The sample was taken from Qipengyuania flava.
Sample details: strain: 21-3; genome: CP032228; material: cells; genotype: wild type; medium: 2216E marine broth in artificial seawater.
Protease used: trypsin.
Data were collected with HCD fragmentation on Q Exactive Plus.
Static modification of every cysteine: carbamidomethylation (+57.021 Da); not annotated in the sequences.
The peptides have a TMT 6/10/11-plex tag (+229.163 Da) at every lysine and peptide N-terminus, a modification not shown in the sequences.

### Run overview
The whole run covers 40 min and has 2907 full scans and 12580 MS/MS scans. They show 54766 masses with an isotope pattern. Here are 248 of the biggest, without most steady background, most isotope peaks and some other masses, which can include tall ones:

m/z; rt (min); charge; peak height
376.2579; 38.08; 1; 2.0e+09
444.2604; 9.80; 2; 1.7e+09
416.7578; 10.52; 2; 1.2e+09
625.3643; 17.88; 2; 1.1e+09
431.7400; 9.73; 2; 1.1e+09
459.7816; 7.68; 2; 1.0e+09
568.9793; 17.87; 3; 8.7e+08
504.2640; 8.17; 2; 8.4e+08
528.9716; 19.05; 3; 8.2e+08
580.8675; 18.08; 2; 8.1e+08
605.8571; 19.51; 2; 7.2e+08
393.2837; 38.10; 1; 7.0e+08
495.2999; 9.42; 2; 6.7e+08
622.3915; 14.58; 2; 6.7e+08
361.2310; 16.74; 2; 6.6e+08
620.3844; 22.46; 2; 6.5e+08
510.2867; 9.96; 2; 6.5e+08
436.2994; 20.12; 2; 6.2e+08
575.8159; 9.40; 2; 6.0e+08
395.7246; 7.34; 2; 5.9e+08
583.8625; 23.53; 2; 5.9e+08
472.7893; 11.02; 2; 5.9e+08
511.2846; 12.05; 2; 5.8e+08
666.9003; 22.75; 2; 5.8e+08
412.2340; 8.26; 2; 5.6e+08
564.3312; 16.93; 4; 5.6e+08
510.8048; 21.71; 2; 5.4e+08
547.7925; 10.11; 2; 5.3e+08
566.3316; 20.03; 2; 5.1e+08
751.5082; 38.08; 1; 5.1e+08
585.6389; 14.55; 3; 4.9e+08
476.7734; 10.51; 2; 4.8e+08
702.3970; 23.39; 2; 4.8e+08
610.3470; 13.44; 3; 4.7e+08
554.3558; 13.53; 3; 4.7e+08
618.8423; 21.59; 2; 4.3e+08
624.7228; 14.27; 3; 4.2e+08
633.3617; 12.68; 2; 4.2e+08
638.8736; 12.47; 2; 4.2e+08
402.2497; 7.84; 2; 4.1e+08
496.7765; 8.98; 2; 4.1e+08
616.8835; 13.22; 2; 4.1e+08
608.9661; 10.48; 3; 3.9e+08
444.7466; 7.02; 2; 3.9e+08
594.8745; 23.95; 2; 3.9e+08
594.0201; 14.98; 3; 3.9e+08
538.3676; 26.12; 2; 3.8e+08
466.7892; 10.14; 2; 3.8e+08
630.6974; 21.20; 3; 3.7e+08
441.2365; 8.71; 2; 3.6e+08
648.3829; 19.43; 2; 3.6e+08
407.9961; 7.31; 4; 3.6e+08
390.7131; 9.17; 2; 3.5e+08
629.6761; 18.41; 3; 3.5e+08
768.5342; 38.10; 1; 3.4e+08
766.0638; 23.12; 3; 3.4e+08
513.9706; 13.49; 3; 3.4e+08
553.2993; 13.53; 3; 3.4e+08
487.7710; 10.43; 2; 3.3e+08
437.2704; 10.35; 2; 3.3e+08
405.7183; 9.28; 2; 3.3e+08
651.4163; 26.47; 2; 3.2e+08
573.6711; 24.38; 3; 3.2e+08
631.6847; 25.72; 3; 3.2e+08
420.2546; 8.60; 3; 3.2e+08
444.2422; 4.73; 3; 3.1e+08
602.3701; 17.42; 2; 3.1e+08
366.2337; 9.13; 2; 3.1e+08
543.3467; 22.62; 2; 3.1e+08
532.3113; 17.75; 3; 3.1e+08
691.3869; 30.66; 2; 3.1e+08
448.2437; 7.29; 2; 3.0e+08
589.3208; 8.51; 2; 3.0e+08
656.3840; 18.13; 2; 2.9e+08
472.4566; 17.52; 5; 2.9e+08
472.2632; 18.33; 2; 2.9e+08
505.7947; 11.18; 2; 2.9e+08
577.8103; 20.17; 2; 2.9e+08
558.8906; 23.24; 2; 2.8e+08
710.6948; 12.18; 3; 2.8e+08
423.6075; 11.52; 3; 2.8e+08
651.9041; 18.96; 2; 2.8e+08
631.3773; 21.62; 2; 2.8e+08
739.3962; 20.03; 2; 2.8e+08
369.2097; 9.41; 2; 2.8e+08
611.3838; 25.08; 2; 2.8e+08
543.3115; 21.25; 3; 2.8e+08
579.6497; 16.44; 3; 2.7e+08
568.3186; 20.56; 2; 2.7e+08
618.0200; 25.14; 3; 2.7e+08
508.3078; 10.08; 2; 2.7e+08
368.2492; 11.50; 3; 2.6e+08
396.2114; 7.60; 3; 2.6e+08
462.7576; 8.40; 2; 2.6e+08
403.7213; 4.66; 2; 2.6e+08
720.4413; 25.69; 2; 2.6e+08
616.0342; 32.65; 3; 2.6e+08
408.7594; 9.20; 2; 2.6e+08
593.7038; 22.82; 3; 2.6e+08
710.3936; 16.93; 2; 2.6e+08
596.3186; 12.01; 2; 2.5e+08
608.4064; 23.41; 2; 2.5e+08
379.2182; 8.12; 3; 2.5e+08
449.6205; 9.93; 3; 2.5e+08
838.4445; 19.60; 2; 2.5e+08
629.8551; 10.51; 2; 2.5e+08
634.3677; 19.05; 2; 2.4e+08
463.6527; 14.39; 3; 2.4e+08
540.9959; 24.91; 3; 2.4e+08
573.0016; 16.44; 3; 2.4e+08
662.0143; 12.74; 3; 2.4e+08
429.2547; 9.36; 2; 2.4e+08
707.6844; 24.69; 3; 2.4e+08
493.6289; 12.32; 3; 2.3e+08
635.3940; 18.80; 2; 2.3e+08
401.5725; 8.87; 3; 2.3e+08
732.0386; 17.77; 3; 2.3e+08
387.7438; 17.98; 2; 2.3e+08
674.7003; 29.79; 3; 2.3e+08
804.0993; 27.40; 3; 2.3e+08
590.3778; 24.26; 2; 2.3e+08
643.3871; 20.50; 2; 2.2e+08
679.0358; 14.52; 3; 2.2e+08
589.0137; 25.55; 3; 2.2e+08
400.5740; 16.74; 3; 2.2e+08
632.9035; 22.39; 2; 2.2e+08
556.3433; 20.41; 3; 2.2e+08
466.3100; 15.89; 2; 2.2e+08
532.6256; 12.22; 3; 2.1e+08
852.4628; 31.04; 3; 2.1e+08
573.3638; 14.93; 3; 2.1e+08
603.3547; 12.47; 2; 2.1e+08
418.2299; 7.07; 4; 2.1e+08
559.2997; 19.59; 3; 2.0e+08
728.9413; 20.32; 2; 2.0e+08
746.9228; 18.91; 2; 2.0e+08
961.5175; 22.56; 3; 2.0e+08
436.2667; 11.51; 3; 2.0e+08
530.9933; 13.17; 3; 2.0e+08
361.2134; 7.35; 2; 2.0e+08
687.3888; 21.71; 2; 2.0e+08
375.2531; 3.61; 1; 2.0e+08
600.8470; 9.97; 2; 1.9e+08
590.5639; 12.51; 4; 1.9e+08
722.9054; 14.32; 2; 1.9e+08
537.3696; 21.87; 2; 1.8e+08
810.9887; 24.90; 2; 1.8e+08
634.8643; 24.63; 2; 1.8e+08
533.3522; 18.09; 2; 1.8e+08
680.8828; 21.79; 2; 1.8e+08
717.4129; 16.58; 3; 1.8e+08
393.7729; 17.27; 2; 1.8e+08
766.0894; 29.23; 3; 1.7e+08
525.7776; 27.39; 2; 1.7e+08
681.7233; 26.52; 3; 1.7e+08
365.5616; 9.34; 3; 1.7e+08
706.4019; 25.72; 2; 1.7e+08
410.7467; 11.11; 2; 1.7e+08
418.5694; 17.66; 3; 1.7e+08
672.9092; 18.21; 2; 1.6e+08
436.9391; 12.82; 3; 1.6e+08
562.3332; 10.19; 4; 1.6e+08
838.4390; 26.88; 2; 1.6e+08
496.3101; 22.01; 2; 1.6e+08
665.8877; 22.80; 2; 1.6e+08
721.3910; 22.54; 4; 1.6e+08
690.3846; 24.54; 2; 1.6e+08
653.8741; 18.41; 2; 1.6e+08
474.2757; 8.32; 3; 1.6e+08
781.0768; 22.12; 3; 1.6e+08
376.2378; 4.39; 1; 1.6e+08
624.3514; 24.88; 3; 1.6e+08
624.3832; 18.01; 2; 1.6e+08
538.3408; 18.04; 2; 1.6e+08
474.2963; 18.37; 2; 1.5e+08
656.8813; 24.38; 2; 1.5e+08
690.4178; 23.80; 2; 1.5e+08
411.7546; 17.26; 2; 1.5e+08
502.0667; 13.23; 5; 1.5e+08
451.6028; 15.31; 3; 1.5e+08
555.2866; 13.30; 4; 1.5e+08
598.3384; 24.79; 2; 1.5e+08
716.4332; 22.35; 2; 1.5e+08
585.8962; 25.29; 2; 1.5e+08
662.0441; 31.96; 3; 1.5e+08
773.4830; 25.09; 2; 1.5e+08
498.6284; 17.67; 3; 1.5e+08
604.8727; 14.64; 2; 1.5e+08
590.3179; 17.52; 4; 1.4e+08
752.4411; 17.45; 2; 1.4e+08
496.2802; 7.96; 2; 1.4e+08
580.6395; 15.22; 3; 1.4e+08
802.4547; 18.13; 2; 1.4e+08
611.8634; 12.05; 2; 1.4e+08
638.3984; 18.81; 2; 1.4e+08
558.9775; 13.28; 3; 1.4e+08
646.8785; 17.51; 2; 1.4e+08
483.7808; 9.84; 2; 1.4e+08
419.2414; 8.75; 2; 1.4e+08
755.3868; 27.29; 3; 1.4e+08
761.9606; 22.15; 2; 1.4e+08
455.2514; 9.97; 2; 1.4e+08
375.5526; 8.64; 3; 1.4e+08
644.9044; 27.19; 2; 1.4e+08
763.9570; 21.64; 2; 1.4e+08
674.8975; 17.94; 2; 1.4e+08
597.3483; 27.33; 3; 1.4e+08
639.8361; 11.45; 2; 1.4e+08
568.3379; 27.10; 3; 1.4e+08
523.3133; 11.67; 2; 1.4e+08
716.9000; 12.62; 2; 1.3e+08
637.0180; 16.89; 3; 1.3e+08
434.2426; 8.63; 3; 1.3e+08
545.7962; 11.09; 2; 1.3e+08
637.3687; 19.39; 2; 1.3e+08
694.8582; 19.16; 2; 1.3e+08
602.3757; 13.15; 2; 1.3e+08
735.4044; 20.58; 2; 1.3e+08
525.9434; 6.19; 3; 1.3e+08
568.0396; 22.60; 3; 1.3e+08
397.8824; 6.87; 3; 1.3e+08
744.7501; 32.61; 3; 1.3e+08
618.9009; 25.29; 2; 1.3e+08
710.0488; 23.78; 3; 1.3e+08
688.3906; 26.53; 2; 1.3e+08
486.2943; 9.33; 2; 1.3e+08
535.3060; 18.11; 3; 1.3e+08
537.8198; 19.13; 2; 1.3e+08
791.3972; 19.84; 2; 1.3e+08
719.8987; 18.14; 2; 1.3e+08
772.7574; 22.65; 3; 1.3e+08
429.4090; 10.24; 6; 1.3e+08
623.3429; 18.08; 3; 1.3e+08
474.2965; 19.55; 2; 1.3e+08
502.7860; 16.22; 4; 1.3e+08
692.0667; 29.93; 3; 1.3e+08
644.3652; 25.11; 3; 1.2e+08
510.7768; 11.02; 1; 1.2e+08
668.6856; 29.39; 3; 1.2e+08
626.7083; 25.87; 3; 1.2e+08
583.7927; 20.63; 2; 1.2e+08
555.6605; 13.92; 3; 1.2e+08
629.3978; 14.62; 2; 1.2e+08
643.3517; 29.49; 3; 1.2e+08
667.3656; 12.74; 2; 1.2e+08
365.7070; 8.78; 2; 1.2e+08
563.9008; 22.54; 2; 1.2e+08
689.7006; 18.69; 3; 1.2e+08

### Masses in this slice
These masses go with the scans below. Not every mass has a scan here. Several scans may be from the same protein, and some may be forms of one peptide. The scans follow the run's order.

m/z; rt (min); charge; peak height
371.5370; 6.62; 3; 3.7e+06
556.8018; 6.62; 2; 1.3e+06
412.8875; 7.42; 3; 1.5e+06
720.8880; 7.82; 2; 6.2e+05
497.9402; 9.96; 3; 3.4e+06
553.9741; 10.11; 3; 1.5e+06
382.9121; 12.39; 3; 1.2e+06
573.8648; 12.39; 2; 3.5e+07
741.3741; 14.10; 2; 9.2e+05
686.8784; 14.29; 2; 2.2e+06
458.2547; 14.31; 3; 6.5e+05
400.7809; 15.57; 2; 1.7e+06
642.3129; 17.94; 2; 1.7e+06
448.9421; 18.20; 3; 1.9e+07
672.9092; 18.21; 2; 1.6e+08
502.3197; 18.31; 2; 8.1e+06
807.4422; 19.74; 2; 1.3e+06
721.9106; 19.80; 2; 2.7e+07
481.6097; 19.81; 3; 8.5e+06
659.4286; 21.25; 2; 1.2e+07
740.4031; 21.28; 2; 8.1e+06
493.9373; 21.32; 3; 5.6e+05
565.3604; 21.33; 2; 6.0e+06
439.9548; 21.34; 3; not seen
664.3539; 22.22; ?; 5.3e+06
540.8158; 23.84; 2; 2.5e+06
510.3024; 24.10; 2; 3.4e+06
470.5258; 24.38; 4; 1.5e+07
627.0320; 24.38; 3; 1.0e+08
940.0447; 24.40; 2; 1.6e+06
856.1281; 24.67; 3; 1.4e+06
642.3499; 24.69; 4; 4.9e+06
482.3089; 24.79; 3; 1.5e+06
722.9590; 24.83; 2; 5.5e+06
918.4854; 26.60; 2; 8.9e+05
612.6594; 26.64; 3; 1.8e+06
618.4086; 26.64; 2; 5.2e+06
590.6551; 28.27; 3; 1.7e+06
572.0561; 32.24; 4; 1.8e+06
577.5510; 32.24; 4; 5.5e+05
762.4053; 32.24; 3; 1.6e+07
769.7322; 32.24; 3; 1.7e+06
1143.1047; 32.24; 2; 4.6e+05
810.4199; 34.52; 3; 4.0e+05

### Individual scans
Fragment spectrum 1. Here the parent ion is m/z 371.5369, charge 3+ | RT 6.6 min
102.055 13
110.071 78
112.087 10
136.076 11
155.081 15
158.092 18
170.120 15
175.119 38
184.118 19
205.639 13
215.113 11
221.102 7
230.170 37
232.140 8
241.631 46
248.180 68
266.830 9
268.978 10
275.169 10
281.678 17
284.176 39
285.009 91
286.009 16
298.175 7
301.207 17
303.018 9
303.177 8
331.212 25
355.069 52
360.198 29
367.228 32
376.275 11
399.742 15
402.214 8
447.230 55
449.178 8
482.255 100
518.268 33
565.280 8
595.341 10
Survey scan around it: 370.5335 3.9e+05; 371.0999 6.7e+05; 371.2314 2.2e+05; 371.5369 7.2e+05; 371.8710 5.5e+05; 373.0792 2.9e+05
Peptide: HDLASGAGR
Reliability: 99%
Peak annotations:
110.071 → immonium H
112.087 → immonium R-NH3
158.092 → y1-NH3
175.119 → y1
184.118 → b1++
215.113 → y2-NH3
230.170 → whole tag
232.140 → y2
241.631 → b2++
298.175 → b3++
303.177 → y3
360.198 → y4
367.228 → b1
447.230 → y5
482.255 → b2
518.268 → y6
595.341 → b3

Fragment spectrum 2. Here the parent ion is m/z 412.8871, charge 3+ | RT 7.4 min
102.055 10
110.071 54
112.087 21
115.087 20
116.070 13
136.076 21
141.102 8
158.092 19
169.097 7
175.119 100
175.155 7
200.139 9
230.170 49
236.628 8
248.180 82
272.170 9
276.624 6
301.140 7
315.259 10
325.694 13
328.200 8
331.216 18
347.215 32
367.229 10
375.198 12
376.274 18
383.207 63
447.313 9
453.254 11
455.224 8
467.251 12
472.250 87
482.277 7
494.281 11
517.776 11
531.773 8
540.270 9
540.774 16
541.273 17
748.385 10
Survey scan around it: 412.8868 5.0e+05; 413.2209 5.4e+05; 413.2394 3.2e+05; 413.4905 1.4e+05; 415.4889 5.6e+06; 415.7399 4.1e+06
Peptide: TYRDPAER
Reliability: 99%
Peak annotations:
102.055 → immonium E
112.087 → immonium R-NH3
136.076 → immonium Y
141.102 → internal PA-CO
158.092 → y1-NH3
169.097 → internal PA
175.119 → y1
230.170 → whole tag
236.628 → y4++
325.694 → b3++
331.216 → b1
375.198 → y3
383.207 → b4++
455.224 → y4-NH3
467.251 → b6++
472.250 → y4
494.281 → b2
531.773 → b7++
748.385 → b4-NH3

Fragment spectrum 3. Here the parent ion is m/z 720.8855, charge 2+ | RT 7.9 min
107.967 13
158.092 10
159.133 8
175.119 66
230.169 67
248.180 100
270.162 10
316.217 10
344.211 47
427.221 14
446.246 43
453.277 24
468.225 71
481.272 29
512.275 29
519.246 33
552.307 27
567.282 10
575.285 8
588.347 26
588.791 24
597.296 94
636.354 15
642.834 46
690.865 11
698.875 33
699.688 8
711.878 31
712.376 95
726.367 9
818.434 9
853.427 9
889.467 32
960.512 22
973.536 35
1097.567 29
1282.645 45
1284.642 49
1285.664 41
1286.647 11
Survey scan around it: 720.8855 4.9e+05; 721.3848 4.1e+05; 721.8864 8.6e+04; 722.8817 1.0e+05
Peptide: NHAATELGATAR
Reliability: 75%
Peak annotations:
158.092 → y1-NH3
175.119 → y1
230.169 → whole tag
316.217 → a1
344.211 → b1
427.221 → b6++
453.277 → a2
481.272 → b2
512.275 → b8++
552.307 → b3
588.347 → y6
711.878 → p-H2O++
712.376 → p-NH3++
818.434 → y8
853.427 → b6
889.467 → y9
960.512 → y10
1097.567 → y11

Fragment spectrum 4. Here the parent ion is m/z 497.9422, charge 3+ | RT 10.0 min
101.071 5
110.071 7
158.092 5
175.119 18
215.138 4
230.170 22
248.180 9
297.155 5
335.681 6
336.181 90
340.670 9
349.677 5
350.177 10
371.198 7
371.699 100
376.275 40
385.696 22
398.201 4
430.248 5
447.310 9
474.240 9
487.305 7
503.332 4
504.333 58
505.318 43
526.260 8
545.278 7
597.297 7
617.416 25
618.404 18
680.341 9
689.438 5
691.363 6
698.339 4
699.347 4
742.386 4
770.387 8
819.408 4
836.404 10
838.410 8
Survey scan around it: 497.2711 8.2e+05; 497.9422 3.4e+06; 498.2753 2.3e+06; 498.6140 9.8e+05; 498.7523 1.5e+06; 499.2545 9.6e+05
Peptide: no reliable match

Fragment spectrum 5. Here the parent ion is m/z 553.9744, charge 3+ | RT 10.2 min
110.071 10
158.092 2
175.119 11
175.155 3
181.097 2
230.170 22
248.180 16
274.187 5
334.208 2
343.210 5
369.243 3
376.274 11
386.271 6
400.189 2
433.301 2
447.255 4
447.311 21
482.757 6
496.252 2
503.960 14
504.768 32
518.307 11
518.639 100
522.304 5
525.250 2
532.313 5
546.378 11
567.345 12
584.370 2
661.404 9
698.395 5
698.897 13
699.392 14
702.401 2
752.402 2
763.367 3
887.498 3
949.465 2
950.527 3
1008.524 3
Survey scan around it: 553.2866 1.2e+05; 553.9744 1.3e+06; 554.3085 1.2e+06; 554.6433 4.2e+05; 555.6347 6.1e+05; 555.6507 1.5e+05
Peptide: unknown

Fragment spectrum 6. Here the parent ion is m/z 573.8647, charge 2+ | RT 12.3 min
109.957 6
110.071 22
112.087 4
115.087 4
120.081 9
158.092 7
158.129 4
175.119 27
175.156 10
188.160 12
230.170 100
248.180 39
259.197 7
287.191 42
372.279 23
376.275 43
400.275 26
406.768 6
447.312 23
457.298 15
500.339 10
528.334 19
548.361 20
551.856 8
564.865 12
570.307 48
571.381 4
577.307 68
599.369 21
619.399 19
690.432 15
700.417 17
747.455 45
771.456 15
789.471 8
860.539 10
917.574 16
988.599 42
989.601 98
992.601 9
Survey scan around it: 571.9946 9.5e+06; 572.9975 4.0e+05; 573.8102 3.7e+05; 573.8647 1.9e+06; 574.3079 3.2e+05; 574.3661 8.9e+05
Peptide: GIGAATAK
Reliability: 99%
Peak annotations:
230.170 → whole tag
259.197 → a1
287.191 → b1
372.279 → a2
376.275 → y1
400.275 → b2
447.312 → y2
457.298 → b3
500.339 → a4
528.334 → b4
548.361 → y3
564.865 → p-H2O++
599.369 → b5
619.399 → y4
690.432 → y5
700.417 → b6
747.455 → y6
771.456 → b7
860.539 → y7

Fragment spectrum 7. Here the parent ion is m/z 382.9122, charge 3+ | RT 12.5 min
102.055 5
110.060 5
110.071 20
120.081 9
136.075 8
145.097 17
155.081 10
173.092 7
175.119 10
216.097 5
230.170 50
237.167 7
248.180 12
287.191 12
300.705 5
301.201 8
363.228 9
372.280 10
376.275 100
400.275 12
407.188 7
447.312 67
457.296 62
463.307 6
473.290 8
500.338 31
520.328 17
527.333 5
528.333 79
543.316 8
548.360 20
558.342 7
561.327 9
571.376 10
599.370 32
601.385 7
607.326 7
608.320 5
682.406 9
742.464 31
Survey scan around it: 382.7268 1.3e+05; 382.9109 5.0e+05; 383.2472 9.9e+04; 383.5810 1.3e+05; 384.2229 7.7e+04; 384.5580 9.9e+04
Same neutral mass as scan 6, at another charge and at about the same time. Recurring here: that scan's b1, b2, b3, b4, b5, y1, y2 and y3.
Peptide: GIGAATAK
Reliability: 99%
Peak annotations:
145.097 → internal AT-CO
155.081 → internal AT-H2O
173.092 → internal AT
230.170 → whole tag
287.191 → b1
372.280 → a2
376.275 → y1
400.275 → b2
447.312 → y2
457.296 → b3
500.338 → a4
528.333 → b4
548.360 → y3
571.376 → a5
599.370 → b5
601.385 → y4-H2O
682.406 → b6-H2O

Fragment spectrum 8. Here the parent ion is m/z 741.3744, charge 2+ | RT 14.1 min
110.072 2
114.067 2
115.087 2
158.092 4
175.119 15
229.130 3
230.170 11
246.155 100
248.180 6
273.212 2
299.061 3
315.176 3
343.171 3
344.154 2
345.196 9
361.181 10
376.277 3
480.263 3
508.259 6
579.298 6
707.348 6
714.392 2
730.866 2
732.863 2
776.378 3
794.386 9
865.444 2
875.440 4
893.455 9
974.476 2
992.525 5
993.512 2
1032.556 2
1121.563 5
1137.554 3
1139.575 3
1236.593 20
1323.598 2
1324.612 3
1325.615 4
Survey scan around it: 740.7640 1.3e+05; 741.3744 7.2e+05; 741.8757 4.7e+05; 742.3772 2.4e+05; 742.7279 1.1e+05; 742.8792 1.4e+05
Peptide: DYAQSVVEN[Deamidated]AR
Reliability: 99%
Peak annotations:
158.092 → y1-NH3
175.119 → y1
229.130 → y2-NH3
230.170 → whole tag
246.155 → y2
343.171 → y3-H2O
344.154 → y3-NH3
345.196 → b1
361.181 → y3
480.263 → a2
508.259 → b2
579.298 → b3
707.348 → b4
732.863 → p-NH3++
776.378 → b5-H2O
794.386 → b5
875.440 → b6-H2O
893.455 → b6
992.525 → b7
1121.563 → b8
1137.554 → y10
1236.593 → b9

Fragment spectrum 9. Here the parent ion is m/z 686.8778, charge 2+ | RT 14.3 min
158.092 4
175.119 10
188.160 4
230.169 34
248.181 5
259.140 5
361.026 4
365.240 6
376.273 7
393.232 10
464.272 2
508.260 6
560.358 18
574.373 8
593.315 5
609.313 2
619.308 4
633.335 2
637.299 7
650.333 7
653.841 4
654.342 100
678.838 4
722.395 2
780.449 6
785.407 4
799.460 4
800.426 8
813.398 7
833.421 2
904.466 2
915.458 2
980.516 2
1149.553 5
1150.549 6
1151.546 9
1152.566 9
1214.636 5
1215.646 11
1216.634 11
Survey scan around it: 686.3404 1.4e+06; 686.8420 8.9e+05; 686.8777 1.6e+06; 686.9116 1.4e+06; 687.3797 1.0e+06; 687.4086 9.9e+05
Peptide: YAEGYPSK
Reliability: 99%
Peak annotations:
230.169 → whole tag
365.240 → a1
376.273 → y1
393.232 → b1
464.272 → b2
560.358 → y3
593.315 → b3
650.333 → b4
780.449 → y5
785.407 → a5
813.398 → b5
980.516 → y7

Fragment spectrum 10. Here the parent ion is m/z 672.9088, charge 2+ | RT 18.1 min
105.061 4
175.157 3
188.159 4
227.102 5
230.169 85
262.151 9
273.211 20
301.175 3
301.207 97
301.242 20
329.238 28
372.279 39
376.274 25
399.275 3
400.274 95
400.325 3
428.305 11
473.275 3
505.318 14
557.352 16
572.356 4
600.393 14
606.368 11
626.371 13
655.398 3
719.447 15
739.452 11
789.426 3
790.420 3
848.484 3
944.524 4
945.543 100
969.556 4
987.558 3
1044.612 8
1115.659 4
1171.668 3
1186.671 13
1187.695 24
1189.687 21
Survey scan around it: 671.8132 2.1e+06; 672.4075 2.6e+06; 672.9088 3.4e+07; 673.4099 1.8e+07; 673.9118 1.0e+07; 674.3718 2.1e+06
Peptide: AVPELTEK
Reliability: 99%
Peak annotations:
227.102 → internal PE
230.169 → whole tag
273.211 → a1
301.207 → b1
372.279 → a2
376.274 → y1
400.274 → b2
473.275 → y6++
505.318 → y2
606.368 → y3
626.371 → b4
719.447 → y4
739.452 → b5
848.484 → y5
945.543 → y6
1044.612 → y7

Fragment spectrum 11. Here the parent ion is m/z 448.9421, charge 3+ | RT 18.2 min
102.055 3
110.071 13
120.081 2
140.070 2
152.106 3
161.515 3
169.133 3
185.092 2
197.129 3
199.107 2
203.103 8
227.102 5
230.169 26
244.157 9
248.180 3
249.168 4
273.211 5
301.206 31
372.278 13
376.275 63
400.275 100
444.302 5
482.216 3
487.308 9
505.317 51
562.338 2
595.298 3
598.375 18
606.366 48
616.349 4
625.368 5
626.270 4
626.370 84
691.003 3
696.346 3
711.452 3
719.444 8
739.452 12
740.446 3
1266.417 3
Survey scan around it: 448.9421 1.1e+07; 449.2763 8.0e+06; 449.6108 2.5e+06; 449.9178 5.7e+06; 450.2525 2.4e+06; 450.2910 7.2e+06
The same neutral mass as scan 10, in a different charge state and at about the same time. The peaks in common include that scan's b1, b2, b4, b5, y1, y2, y3 and y4.
Peptide: AVPELTEK
Reliability: 99%
Peak annotations:
102.055 → immonium E
169.133 → internal VP-CO
197.129 → internal VP
199.107 → internal PE-CO
227.102 → internal PE
230.169 → whole tag
244.157 → y2-H2O++
273.211 → a1
301.206 → b1
372.278 → a2
376.275 → y1
400.275 → b2
487.308 → y2-H2O
505.317 → y2
598.375 → a4
606.366 → y3
626.370 → b4
719.444 → y4
739.452 → b5

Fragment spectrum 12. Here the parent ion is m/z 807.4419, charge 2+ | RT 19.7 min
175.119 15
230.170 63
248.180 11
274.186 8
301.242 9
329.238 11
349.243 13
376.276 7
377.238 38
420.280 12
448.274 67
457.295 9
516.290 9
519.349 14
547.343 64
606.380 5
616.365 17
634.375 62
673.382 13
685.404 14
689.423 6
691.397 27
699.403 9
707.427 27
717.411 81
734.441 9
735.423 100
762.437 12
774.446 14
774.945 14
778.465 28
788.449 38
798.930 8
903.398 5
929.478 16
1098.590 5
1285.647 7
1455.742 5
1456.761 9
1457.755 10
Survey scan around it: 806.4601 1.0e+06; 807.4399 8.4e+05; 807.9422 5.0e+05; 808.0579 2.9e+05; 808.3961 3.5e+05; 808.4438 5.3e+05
Peptide: VQLDGNLEGNGLR
Reliability: 90%
Peak annotations:
175.119 → y1
230.170 → whole tag
301.242 → a1
329.238 → b1
457.295 → b2
516.290 → y5
685.404 → b4
798.930 → p-NH3++
929.478 → y9
1098.590 → b8
1285.647 → y12

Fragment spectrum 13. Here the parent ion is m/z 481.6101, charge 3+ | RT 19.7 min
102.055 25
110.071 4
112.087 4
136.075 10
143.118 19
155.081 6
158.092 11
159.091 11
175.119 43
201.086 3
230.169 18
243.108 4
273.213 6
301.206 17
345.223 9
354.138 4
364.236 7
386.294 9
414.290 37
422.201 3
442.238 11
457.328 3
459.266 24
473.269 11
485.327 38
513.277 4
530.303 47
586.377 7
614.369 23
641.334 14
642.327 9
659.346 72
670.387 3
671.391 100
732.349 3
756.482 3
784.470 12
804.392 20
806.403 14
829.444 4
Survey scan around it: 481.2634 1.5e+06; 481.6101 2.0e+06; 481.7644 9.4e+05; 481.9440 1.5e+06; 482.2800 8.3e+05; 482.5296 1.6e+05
Peptide: ALAEGIEANGLR
Reliability: 99%
Peak annotations:
102.055 → immonium E
112.087 → immonium R-NH3
158.092 → y1-NH3
175.119 → y1
201.086 → internal AE
230.169 → whole tag
243.108 → internal ANG
273.213 → a1
301.206 → b1
345.223 → y3
386.294 → a2
414.290 → b2
442.238 → y4-NH3
457.328 → a3
459.266 → y4
485.327 → b3
513.277 → y5-NH3
530.303 → y5
586.377 → a4
614.369 → b4
641.334 → y6-H2O
659.346 → y6
671.391 → b5
756.482 → a6
784.470 → b6
829.444 → y8

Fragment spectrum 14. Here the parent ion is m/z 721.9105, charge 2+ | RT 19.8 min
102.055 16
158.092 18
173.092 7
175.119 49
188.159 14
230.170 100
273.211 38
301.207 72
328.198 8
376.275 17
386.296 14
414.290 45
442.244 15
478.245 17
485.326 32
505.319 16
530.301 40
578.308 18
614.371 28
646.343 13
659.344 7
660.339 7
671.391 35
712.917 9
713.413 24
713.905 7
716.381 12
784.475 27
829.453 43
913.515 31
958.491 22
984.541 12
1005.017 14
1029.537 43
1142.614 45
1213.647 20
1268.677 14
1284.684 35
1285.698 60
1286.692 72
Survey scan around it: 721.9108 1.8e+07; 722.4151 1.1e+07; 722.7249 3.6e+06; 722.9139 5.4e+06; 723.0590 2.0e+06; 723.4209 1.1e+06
Same neutral mass as scan 13, in a different charge state and at about the same time. Shared peaks include scan 13's b3, b4, b5, b6, y1, y5, y6 and y8.
Peptide: ALAEGIEANGLR
Reliability: 99%
Peak annotations:
102.055 → immonium E
158.092 → y1-NH3
175.119 → y1
230.170 → whole tag
273.211 → a1
301.207 → b1
328.198 → y3-NH3
386.296 → a2
414.290 → b2
442.244 → y4-NH3
485.326 → b3
530.301 → y5
614.371 → b4
659.344 → y6
671.391 → b5
784.475 → b6
829.453 → y8
913.515 → b7
958.491 → y9
984.541 → b8
1029.537 → y10
1142.614 → y11

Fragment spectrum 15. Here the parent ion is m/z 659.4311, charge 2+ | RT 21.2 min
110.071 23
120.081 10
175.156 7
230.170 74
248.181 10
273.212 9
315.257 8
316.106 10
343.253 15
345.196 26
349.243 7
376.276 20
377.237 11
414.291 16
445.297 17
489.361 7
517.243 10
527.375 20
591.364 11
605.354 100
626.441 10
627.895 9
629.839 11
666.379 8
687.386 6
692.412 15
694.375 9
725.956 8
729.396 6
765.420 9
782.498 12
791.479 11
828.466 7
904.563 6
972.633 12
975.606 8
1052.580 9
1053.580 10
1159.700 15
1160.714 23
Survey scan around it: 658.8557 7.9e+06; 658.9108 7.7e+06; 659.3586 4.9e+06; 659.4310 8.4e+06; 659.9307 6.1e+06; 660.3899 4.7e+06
Peptide: LALVTGASK
Reliability: 99%
Peak annotations:
230.170 → whole tag
315.257 → a1
343.253 → b1
376.276 → y1
414.291 → b2
445.297 → y2-H2O
527.375 → b3
591.364 → y4
626.441 → b4
692.412 → y5
791.479 → y6
904.563 → y7
975.606 → y8

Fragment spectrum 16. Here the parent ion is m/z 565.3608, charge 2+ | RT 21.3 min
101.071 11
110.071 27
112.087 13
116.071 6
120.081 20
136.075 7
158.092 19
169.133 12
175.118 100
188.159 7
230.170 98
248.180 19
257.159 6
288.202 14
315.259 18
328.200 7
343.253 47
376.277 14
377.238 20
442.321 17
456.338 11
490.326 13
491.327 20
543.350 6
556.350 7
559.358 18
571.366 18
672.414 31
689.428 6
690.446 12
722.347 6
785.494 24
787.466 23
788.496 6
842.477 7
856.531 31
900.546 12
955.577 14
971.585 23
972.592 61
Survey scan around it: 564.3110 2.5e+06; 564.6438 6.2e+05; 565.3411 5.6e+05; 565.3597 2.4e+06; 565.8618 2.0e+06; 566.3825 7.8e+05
Peptide: LVETLAVR
Reliability: 99%
Peak annotations:
112.087 → immonium R-NH3
158.092 → y1-NH3
175.118 → y1
230.170 → whole tag
257.159 → y2-NH3
315.259 → a1
328.200 → y3-NH3
343.253 → b1
442.321 → b2
556.350 → p-H2O++
559.358 → y5
571.366 → b3
672.414 → b4
785.494 → b5
787.466 → y7
856.531 → b6

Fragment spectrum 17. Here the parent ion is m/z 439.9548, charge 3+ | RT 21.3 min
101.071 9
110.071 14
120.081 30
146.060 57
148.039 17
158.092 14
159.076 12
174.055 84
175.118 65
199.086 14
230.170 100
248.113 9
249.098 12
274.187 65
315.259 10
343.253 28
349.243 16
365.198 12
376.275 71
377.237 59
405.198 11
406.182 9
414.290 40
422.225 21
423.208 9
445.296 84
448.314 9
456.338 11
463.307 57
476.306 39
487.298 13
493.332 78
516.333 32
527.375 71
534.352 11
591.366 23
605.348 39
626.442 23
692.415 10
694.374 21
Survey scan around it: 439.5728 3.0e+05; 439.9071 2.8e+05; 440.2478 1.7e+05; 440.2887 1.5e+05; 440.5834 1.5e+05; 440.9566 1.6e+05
The same neutral mass as scan 15, in a different charge state and at about the same time. Recurring here: that scan's b1, b2, b3, b4, y1, y4 and y5.
Peptide: LALVTGASK
Reliability: 99%
Peak annotations:
230.170 → whole tag
315.259 → a1
343.253 → b1
376.275 → y1
414.290 → b2
445.296 → y2-H2O
463.307 → y2
516.333 → y3-H2O
527.375 → b3
591.366 → y4
626.442 → b4
692.415 → y5

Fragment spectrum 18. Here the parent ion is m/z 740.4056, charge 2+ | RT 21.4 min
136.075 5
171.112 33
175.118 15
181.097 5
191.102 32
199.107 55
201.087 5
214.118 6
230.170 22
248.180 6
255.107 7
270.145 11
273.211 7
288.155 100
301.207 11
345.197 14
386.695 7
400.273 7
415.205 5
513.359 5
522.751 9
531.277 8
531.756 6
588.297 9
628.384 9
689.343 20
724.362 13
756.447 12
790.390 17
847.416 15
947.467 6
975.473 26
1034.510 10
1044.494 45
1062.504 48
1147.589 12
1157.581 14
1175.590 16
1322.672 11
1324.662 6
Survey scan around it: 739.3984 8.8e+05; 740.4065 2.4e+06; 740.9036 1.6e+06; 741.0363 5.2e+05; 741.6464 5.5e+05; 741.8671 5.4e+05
Peptide: AVLQDVASYER
Reliability: 99%
Peak annotations:
136.075 → immonium Y
175.118 → y1
230.170 → whole tag
273.211 → a1
301.207 → b1
400.273 → b2
513.359 → b3
724.362 → y6
756.447 → b5

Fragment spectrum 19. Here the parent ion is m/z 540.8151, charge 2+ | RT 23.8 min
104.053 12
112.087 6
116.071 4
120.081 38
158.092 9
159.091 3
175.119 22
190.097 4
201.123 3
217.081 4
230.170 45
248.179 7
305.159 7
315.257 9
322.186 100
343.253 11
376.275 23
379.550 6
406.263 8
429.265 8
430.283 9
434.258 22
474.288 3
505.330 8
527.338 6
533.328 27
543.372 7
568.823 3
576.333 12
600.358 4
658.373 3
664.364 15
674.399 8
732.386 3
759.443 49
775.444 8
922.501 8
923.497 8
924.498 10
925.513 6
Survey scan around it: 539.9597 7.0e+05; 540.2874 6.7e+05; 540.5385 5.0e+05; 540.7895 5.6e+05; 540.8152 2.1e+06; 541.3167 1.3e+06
Peptide: ISLTDFR
Reliability: 98%
Peak annotations:
112.087 → immonium R-NH3
120.081 → immonium F
158.092 → y1-NH3
175.119 → y1
201.123 → internal SL
217.081 → internal TD
230.170 → whole tag
305.159 → y2-NH3
315.257 → a1
322.186 → y2
343.253 → b1
430.283 → b2
543.372 → b3
759.443 → b5

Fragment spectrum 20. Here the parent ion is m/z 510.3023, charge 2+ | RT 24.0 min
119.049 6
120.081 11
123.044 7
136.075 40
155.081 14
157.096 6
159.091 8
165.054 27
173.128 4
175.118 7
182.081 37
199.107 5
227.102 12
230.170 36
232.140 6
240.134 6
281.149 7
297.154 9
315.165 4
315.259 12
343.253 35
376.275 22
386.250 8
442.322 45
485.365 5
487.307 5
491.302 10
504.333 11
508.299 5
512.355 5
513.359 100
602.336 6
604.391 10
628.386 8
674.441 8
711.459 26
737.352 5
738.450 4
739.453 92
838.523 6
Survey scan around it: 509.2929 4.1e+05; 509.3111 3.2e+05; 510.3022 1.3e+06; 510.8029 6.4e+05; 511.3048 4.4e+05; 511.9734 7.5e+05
Peptide: IVAPEVY
Reliability: 95%
Peak annotations:
136.075 → immonium Y
182.081 → y1
199.107 → internal PE-CO
227.102 → internal PE
230.170 → whole tag
281.149 → y2
315.259 → a1
343.253 → b1
442.322 → b2
485.365 → a3
513.359 → b3
711.459 → a5
739.453 → b5
838.523 → b6

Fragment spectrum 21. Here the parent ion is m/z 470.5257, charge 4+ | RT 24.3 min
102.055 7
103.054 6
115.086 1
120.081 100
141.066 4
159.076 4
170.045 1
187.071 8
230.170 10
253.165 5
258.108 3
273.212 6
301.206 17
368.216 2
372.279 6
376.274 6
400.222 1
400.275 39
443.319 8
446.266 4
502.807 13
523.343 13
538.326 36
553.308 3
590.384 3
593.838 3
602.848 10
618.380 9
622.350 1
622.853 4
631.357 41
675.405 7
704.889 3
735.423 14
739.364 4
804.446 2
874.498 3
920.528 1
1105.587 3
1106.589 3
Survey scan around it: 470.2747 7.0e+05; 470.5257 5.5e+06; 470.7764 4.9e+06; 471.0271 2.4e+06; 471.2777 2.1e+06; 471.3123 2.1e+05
Peptide: AVAFGEALRPDFK
Reliability: 99%
Peak annotations:
102.055 → immonium E
120.081 → immonium F
159.076 → internal GE-CO
187.071 → internal GE
230.170 → whole tag
258.108 → internal GEA
273.212 → a1
301.206 → b1
368.216 → y4++
372.279 → a2
376.274 → y1
400.275 → b2
443.319 → a3
446.266 → y5++
502.807 → y6++
523.343 → y2
538.326 → y7++
590.384 → a4
593.838 → y8-H2O++
602.848 → y8++
618.380 → b4
622.350 → y9-H2O++
631.357 → y9++
675.405 → b5
704.889 → y10++
735.423 → y4
804.446 → b6
874.498 → y5-NH3

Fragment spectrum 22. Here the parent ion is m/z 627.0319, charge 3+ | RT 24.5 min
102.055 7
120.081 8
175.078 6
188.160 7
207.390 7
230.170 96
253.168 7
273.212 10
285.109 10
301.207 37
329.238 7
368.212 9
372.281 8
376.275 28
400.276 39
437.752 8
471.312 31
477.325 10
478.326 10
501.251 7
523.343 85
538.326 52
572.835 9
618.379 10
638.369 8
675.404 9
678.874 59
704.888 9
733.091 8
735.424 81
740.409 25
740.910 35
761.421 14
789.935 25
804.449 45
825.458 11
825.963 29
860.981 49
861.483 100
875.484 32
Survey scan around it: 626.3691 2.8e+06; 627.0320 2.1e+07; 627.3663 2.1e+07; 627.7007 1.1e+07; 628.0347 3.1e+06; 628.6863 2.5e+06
The same neutral mass as scan 21, in a different charge state and at about the same time. The peaks in common include that scan's b5, b6, y1, y2, y4, y4++, y7++ and y10++.
Peptide: AVAFGEALRPDFK
Reliability: 99%
Peak annotations:
102.055 → immonium E
120.081 → immonium F
230.170 → whole tag
273.212 → a1
301.207 → b1
368.212 → y4++
372.281 → a2
376.275 → y1
400.276 → b2
437.752 → y5-NH3++
471.312 → b3
523.343 → y2
538.326 → y7++
572.835 → b9++
618.379 → b4
638.369 → y3
675.404 → b5
678.874 → b11++
704.888 → y10++
735.424 → y4
740.409 → y11++
740.910 → y11++ isotope
789.935 → y12++
804.449 → b6
875.484 → b7

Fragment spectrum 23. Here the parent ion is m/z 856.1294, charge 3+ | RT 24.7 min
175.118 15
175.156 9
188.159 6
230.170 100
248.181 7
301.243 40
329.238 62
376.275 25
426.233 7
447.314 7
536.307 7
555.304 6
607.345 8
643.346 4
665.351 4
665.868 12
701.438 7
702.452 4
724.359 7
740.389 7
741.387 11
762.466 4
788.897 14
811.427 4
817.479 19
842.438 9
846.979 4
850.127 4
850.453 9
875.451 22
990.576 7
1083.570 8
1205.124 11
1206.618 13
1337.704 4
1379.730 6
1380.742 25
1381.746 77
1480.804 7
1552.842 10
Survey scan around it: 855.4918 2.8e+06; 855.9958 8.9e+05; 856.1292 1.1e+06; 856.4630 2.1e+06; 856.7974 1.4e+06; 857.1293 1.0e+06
Peptide: KDDERIDMDEVMAIAK
Reliability: 90%
Peak annotations:
230.170 → whole tag
376.275 → y1
447.314 → y2
665.868 → b7++
702.452 → b2
724.359 → y11-NH3++
762.466 → y5
788.897 → b9++
817.479 → b3
850.127 → p-H2O+++
850.453 → p-NH3+++
875.451 → y13++
990.576 → y7

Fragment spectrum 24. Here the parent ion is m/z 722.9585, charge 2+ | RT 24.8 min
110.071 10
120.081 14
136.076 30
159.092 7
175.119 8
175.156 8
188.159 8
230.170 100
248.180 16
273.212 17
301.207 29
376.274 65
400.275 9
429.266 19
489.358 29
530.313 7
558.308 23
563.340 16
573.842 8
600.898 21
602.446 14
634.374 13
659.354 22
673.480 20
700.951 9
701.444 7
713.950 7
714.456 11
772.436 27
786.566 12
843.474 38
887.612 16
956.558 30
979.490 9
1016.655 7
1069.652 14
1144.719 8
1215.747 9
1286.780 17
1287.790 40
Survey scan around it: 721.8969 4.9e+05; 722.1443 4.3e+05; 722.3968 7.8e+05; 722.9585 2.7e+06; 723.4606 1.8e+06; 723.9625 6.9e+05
Peptide: AQETLALLK
Reliability: 99%
Peak annotations:
230.170 → whole tag
273.212 → a1
301.207 → b1
376.274 → y1
429.266 → b2
489.358 → y2
530.313 → a3
558.308 → b3
602.446 → y3
659.354 → b4
673.480 → y4
713.950 → p-H2O++
714.456 → p-H2O++ isotope
772.436 → b5
786.566 → y5
843.474 → b6
887.612 → y6
956.558 → b7
1016.655 → y7
1069.652 → b8
1144.719 → y8

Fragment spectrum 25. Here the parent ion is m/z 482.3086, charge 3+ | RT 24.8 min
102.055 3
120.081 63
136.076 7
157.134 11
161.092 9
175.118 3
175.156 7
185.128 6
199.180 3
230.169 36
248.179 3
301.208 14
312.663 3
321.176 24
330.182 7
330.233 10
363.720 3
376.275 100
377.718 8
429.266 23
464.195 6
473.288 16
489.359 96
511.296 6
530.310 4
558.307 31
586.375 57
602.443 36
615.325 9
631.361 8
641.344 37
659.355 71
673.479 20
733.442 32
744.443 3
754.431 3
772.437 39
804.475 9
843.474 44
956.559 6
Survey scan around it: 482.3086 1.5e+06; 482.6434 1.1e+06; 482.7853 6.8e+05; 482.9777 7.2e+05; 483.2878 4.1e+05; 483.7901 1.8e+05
The same neutral mass as scan 24, in a different charge state and at about the same time. The peaks in common include scan 24's b4, b5, b6, b7, y1, y2, y3 and y4.
Peptide: AQETLALLK
Reliability: 99%
Peak annotations:
102.055 → immonium E
157.134 → internal LA-CO
185.128 → internal LA
230.169 → whole tag
301.208 → b1
376.275 → y1
429.266 → b2
489.359 → y2
530.310 → a3
558.307 → b3
602.443 → y3
631.361 → a4
641.344 → b4-H2O
659.355 → b4
673.479 → y4
744.443 → a5
754.431 → b5-H2O
772.437 → b5
843.474 → b6
956.559 → b7

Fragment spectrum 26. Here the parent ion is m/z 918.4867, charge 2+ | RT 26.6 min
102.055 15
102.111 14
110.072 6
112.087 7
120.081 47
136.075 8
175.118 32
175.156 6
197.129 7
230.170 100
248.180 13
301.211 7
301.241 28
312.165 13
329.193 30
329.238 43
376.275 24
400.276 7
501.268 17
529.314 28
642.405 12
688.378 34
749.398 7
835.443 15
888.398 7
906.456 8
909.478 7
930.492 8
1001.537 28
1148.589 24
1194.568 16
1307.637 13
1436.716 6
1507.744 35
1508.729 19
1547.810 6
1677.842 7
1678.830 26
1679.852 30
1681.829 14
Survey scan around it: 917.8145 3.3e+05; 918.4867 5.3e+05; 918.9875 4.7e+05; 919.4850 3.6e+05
Peptide: VAELCQAFPVYPGR
Reliability: 99%
Peak annotations:
102.055 → immonium E
112.087 → immonium R-NH3
120.081 → immonium F
136.075 → immonium Y
175.118 → y1
197.129 → internal PV
230.170 → whole tag
301.241 → a1
312.165 → y3-NH3
329.193 → y3
329.238 → b1
400.276 → b2
529.314 → b3
642.405 → b4
688.378 → y6
835.443 → y7
909.478 → p-H2O++
930.492 → b6
1001.537 → b7
1148.589 → b8
1194.568 → y10
1307.637 → y11
1436.716 → y12
1507.744 → y13

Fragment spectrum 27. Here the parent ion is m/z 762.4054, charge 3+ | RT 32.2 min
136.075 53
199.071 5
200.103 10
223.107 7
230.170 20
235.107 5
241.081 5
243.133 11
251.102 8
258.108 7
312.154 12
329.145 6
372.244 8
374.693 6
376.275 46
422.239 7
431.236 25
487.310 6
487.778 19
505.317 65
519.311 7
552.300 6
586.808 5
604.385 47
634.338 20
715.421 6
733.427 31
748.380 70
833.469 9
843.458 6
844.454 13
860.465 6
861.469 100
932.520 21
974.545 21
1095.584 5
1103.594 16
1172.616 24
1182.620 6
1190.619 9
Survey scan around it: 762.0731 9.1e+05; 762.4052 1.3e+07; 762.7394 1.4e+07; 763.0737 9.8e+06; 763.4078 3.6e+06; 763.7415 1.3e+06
Peptide: AAFDNLLESYAQEVEK
Reliability: 99%
Peak annotations:
136.075 → immonium Y
200.103 → internal AQ
223.107 → internal SY-CO
230.170 → whole tag
235.107 → internal YA
243.133 → internal LE
251.102 → internal SY
258.108 → internal QE
329.145 → internal AQE
372.244 → b2
376.275 → y1
422.239 → y5-H2O++
487.310 → y2-H2O
505.317 → y2
519.311 → b3
604.385 → y3
634.338 → b4
715.421 → y4-H2O
733.427 → y4
748.380 → b5
833.469 → a6
843.458 → b6-H2O
861.469 → b6
932.520 → y6
974.545 → b7
1095.584 → y7
1103.594 → b8
1172.616 → b9-H2O
1182.620 → y8
1190.619 → b9

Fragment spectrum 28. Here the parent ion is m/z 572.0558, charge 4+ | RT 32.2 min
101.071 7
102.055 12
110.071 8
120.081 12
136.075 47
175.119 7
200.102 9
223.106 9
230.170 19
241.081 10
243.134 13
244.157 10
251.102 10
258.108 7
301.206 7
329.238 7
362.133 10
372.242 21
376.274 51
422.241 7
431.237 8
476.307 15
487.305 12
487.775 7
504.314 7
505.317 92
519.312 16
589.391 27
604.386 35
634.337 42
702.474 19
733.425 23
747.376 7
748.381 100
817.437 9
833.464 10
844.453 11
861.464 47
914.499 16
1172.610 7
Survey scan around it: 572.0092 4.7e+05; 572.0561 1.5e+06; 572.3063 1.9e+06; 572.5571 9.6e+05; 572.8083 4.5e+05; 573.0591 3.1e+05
Same neutral mass as scan 27, in a different charge state and at about the same time. Shared peaks include scan 27's b3, b4, b5, b6, y1, y2, y3 and y4.
Peptide: AAFDNLLESYAQEVEK
Reliability: 99%
Peak annotations:
101.071 → immonium Q
102.055 → immonium E
120.081 → immonium F
136.075 → immonium Y
200.102 → internal AQ
223.106 → internal SY-CO
230.170 → whole tag
243.134 → internal LE
244.157 → y2-H2O++
251.102 → internal SY
258.108 → internal QE
301.206 → b1
372.242 → b2
376.274 → y1
422.241 → y5-H2O++
487.305 → y2-H2O
505.317 → y2
519.312 → b3
604.386 → y3
634.337 → b4
733.425 → y4
748.381 → b5
817.437 → y12-H2O++
833.464 → a6
861.464 → b6
1172.610 → b9-H2O

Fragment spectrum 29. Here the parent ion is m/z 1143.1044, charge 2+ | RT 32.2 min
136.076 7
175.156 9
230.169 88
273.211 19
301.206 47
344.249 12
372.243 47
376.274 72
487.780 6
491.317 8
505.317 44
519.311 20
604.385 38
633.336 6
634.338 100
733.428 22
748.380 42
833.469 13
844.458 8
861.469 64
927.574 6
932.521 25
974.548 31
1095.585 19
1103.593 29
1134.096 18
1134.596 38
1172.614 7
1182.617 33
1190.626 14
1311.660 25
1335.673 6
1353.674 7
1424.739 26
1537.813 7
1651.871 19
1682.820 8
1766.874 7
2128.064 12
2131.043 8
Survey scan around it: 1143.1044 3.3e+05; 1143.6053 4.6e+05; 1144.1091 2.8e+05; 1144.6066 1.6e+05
The same neutral mass as scan 27, at another charge and at about the same time. Shared peaks include scan 27's b9, y1, y2, y3, y4, y6, y7 and y8.
Peptide: AAFDNLLESYAQEVEK
Reliability: 99%
Peak annotations:
136.076 → immonium Y
230.169 → whole tag
273.211 → a1
301.206 → b1
344.249 → a2
372.243 → b2
376.274 → y1
491.317 → a3
505.317 → y2
519.311 → b3
604.385 → y3
634.338 → b4
733.428 → y4
748.380 → b5
833.469 → a6
844.458 → y5-NH3
861.469 → b6
932.521 → y6
974.548 → b7
1095.585 → y7
1103.593 → b8
1134.096 → p-H2O++
1134.596 → p-NH3++
1172.614 → b9-H2O
1182.617 → y8
1190.626 → b9
1311.660 → y9
1335.673 → b10-H2O
1353.674 → b10
1537.813 → y11
1651.871 → y12

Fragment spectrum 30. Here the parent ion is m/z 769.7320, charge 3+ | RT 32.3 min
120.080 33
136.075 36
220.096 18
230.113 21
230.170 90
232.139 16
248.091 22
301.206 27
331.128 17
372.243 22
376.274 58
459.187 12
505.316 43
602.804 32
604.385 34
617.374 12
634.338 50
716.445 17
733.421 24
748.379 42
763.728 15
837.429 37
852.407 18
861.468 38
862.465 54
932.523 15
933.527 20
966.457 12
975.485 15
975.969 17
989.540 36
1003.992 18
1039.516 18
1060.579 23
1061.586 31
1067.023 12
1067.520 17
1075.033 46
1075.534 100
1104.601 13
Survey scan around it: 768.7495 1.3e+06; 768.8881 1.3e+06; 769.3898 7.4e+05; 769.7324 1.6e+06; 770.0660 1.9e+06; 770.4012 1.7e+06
Compared with scan 27, the neutral mass is about 21.98 Da heavier. Shared peaks include scan 27's b4, b5, b6, y1, y2, y3, y4 and y6.
Peptide: AAFDNLLESYAQEVEK with a sodium ion in place of a proton (+21.982 Da) (unlocalised)
Reliability: 90%
Peak annotations:
120.080 → immonium F
136.075 → immonium Y
230.170 → whole tag
301.206 → b1
372.243 → b2
376.274 → y1
505.316 → y2
604.385 → y3
634.338 → b4
733.421 → y4
748.379 → b5
763.728 → p-H2O+++
837.429 → y12++
861.468 → b6
932.523 → y6
1003.992 → y15++

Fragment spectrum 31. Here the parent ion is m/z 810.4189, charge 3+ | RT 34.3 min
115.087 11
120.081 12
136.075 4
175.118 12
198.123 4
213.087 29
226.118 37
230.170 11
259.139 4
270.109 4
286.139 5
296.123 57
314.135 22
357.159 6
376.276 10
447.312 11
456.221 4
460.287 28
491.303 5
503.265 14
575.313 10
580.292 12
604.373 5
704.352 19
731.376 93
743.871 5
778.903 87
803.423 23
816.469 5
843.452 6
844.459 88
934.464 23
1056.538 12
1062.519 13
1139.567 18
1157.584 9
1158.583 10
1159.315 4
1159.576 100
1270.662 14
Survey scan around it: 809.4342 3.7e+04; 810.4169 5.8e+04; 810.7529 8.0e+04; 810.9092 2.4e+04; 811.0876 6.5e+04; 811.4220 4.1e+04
Peptide: TGDLDLPDTLPQMVEDALTR
Reliability: 99%
Peak annotations:
175.118 → y1
198.123 → internal PQ-CO
213.087 → internal PD
226.118 → internal PQ
230.170 → whole tag
259.139 → y2-NH3
286.139 → internal GDL
296.123 → internal PDT-H2O
314.135 → internal PDT
357.159 → internal PQM
460.287 → y4
503.265 → b3
575.313 → y5
580.292 → y10++
704.352 → y6
731.376 → b5
803.423 → y7
816.469 → a6
844.459 → b6
934.464 → y8
1056.538 → b8
1062.519 → y9
1139.567 → b9-H2O
1157.584 → b9
1158.583 → b9 isotope
1159.576 → y10
1270.662 → b10

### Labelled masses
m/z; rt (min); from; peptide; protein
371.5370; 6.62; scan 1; HDLASGAGR; Uncharacterized protein (A0A3T1CJP6)
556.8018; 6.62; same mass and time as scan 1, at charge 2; HDLASGAGR; Uncharacterized protein (A0A3T1CJP6)
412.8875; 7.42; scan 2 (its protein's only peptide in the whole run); TYRDPAER; gltD (rests on one peptide)
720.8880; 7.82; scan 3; NHAATELGATAR (uncertain); recF, if the peptide is right
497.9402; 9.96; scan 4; no label; -
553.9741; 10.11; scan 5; no label; -
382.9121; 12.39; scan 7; GIGAATAK; SDR family NAD(P)-dependent oxidoreductase (A0A5P6ND92)
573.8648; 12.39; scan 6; GIGAATAK; SDR family NAD(P)-dependent oxidoreductase (A0A5P6ND92)
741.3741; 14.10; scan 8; DYAQSVVEN[Deamidated]AR; glyA
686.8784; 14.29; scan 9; YAEGYPSK; glyA
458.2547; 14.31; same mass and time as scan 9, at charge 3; YAEGYPSK; glyA
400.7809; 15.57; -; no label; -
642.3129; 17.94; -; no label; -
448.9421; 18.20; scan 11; AVPELTEK; Electron transfer flavoprotein subunit alpha (A0A3T1CEP6)
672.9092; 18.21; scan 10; AVPELTEK; Electron transfer flavoprotein subunit alpha (A0A3T1CEP6)
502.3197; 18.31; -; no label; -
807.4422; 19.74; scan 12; VQLDGNLEGNGLR; Uncharacterized protein (A0A3T1CJP6)
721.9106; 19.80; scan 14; ALAEGIEANGLR; glyA
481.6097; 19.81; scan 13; ALAEGIEANGLR; glyA
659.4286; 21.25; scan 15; LALVTGASK; SDR family NAD(P)-dependent oxidoreductase (A0A5P6ND92)
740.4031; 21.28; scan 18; AVLQDVASYER; Antitoxin (A0A5P6N7T7)
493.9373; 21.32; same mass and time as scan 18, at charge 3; AVLQDVASYER; Antitoxin (A0A5P6N7T7)
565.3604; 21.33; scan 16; LVETLAVR; recF
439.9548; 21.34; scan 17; LALVTGASK; SDR family NAD(P)-dependent oxidoreductase (A0A5P6ND92)
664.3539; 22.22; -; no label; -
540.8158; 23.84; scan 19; ISLTDFR; recF
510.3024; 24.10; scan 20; IVAPEVY; Electron transfer flavoprotein subunit alpha (A0A3T1CEP6)
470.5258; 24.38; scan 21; AVAFGEALRPDFK; glyA
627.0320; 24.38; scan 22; AVAFGEALRPDFK; glyA
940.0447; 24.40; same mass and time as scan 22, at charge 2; AVAFGEALRPDFK; glyA
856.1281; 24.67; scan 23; KDDERIDMDEVMAIAK; glyA
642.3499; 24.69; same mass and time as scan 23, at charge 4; KDDERIDMDEVMAIAK; glyA
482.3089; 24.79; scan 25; AQETLALLK; Antitoxin (A0A5P6N7T7)
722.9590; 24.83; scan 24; AQETLALLK; Antitoxin (A0A5P6N7T7)
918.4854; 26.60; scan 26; VAELCQAFPVYPGR; glyA
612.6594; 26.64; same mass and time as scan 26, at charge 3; VAELCQAFPVYPGR; glyA
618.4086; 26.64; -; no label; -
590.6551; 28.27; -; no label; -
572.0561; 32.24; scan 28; AAFDNLLESYAQEVEK; SDR family NAD(P)-dependent oxidoreductase (A0A5P6ND92)
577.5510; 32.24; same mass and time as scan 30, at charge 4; AAFDNLLESYAQEVEK, carrying a sodium ion in place of a proton (+21.982 Da) at an undetermined site; SDR family NAD(P)-dependent oxidoreductase (A0A5P6ND92)
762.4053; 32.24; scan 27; AAFDNLLESYAQEVEK; SDR family NAD(P)-dependent oxidoreductase (A0A5P6ND92)
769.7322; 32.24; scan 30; AAFDNLLESYAQEVEK with a sodium ion in place of a proton (+21.982 Da); the site is not settled; SDR family NAD(P)-dependent oxidoreductase (A0A5P6ND92)
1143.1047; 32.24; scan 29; AAFDNLLESYAQEVEK; SDR family NAD(P)-dependent oxidoreductase (A0A5P6ND92)
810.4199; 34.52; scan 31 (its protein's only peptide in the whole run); TGDLDLPDTLPQMVEDALTR; DUF448 domain-containing protein (A0A5P6NE79) (rests on one peptide)

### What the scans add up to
- Scans 1 and 12: 2 peptides of Uncharacterized protein (EKJ_19900, A0A3T1CJP6, Qipengyuania flava). These scans cover residues 327-339 and 717-725 of its 1075 residues.
- Scans 6, 7, 15, 17, 27, 28, 29 and 30: 3 peptides of SDR family NAD(P)-dependent oxidoreductase (D0Y83_11750, A0A5P6ND92, Qipengyuania flava). These scans cover residues 9-25 and 162-177 of its 236 residues.
- Scans 8, 9, 13, 14, 21, 22, 23 and 26: 6 peptides of Serine hydroxymethyltransferase (glyA, A0A5P6NEJ3, Qipengyuania flava). These scans cover residues 68-75, 162-177, 285-320 and 424-437 of its 437 residues.
- Scans 10, 11 and 20: 2 peptides of Electron transfer flavoprotein subunit alpha (D0Y83_02630, A0A3T1CEP6, Qipengyuania flava). These scans cover residues 248-254 and 301-308 of its 309 residues.
- Scans 16 and 19: 2 peptides of DNA replication and repair protein RecF (recF, A0A3T1CKC4, Qipengyuania flava). These scans cover residues 6-12 and 200-207 of its 360 residues. Scan 3 may belong here too.
- Scans 18, 24 and 25: 2 peptides of Antitoxin (D0Y83_01310, A0A5P6N7T7, Qipengyuania flava). These scans cover residues 41-60 of its 89 residues.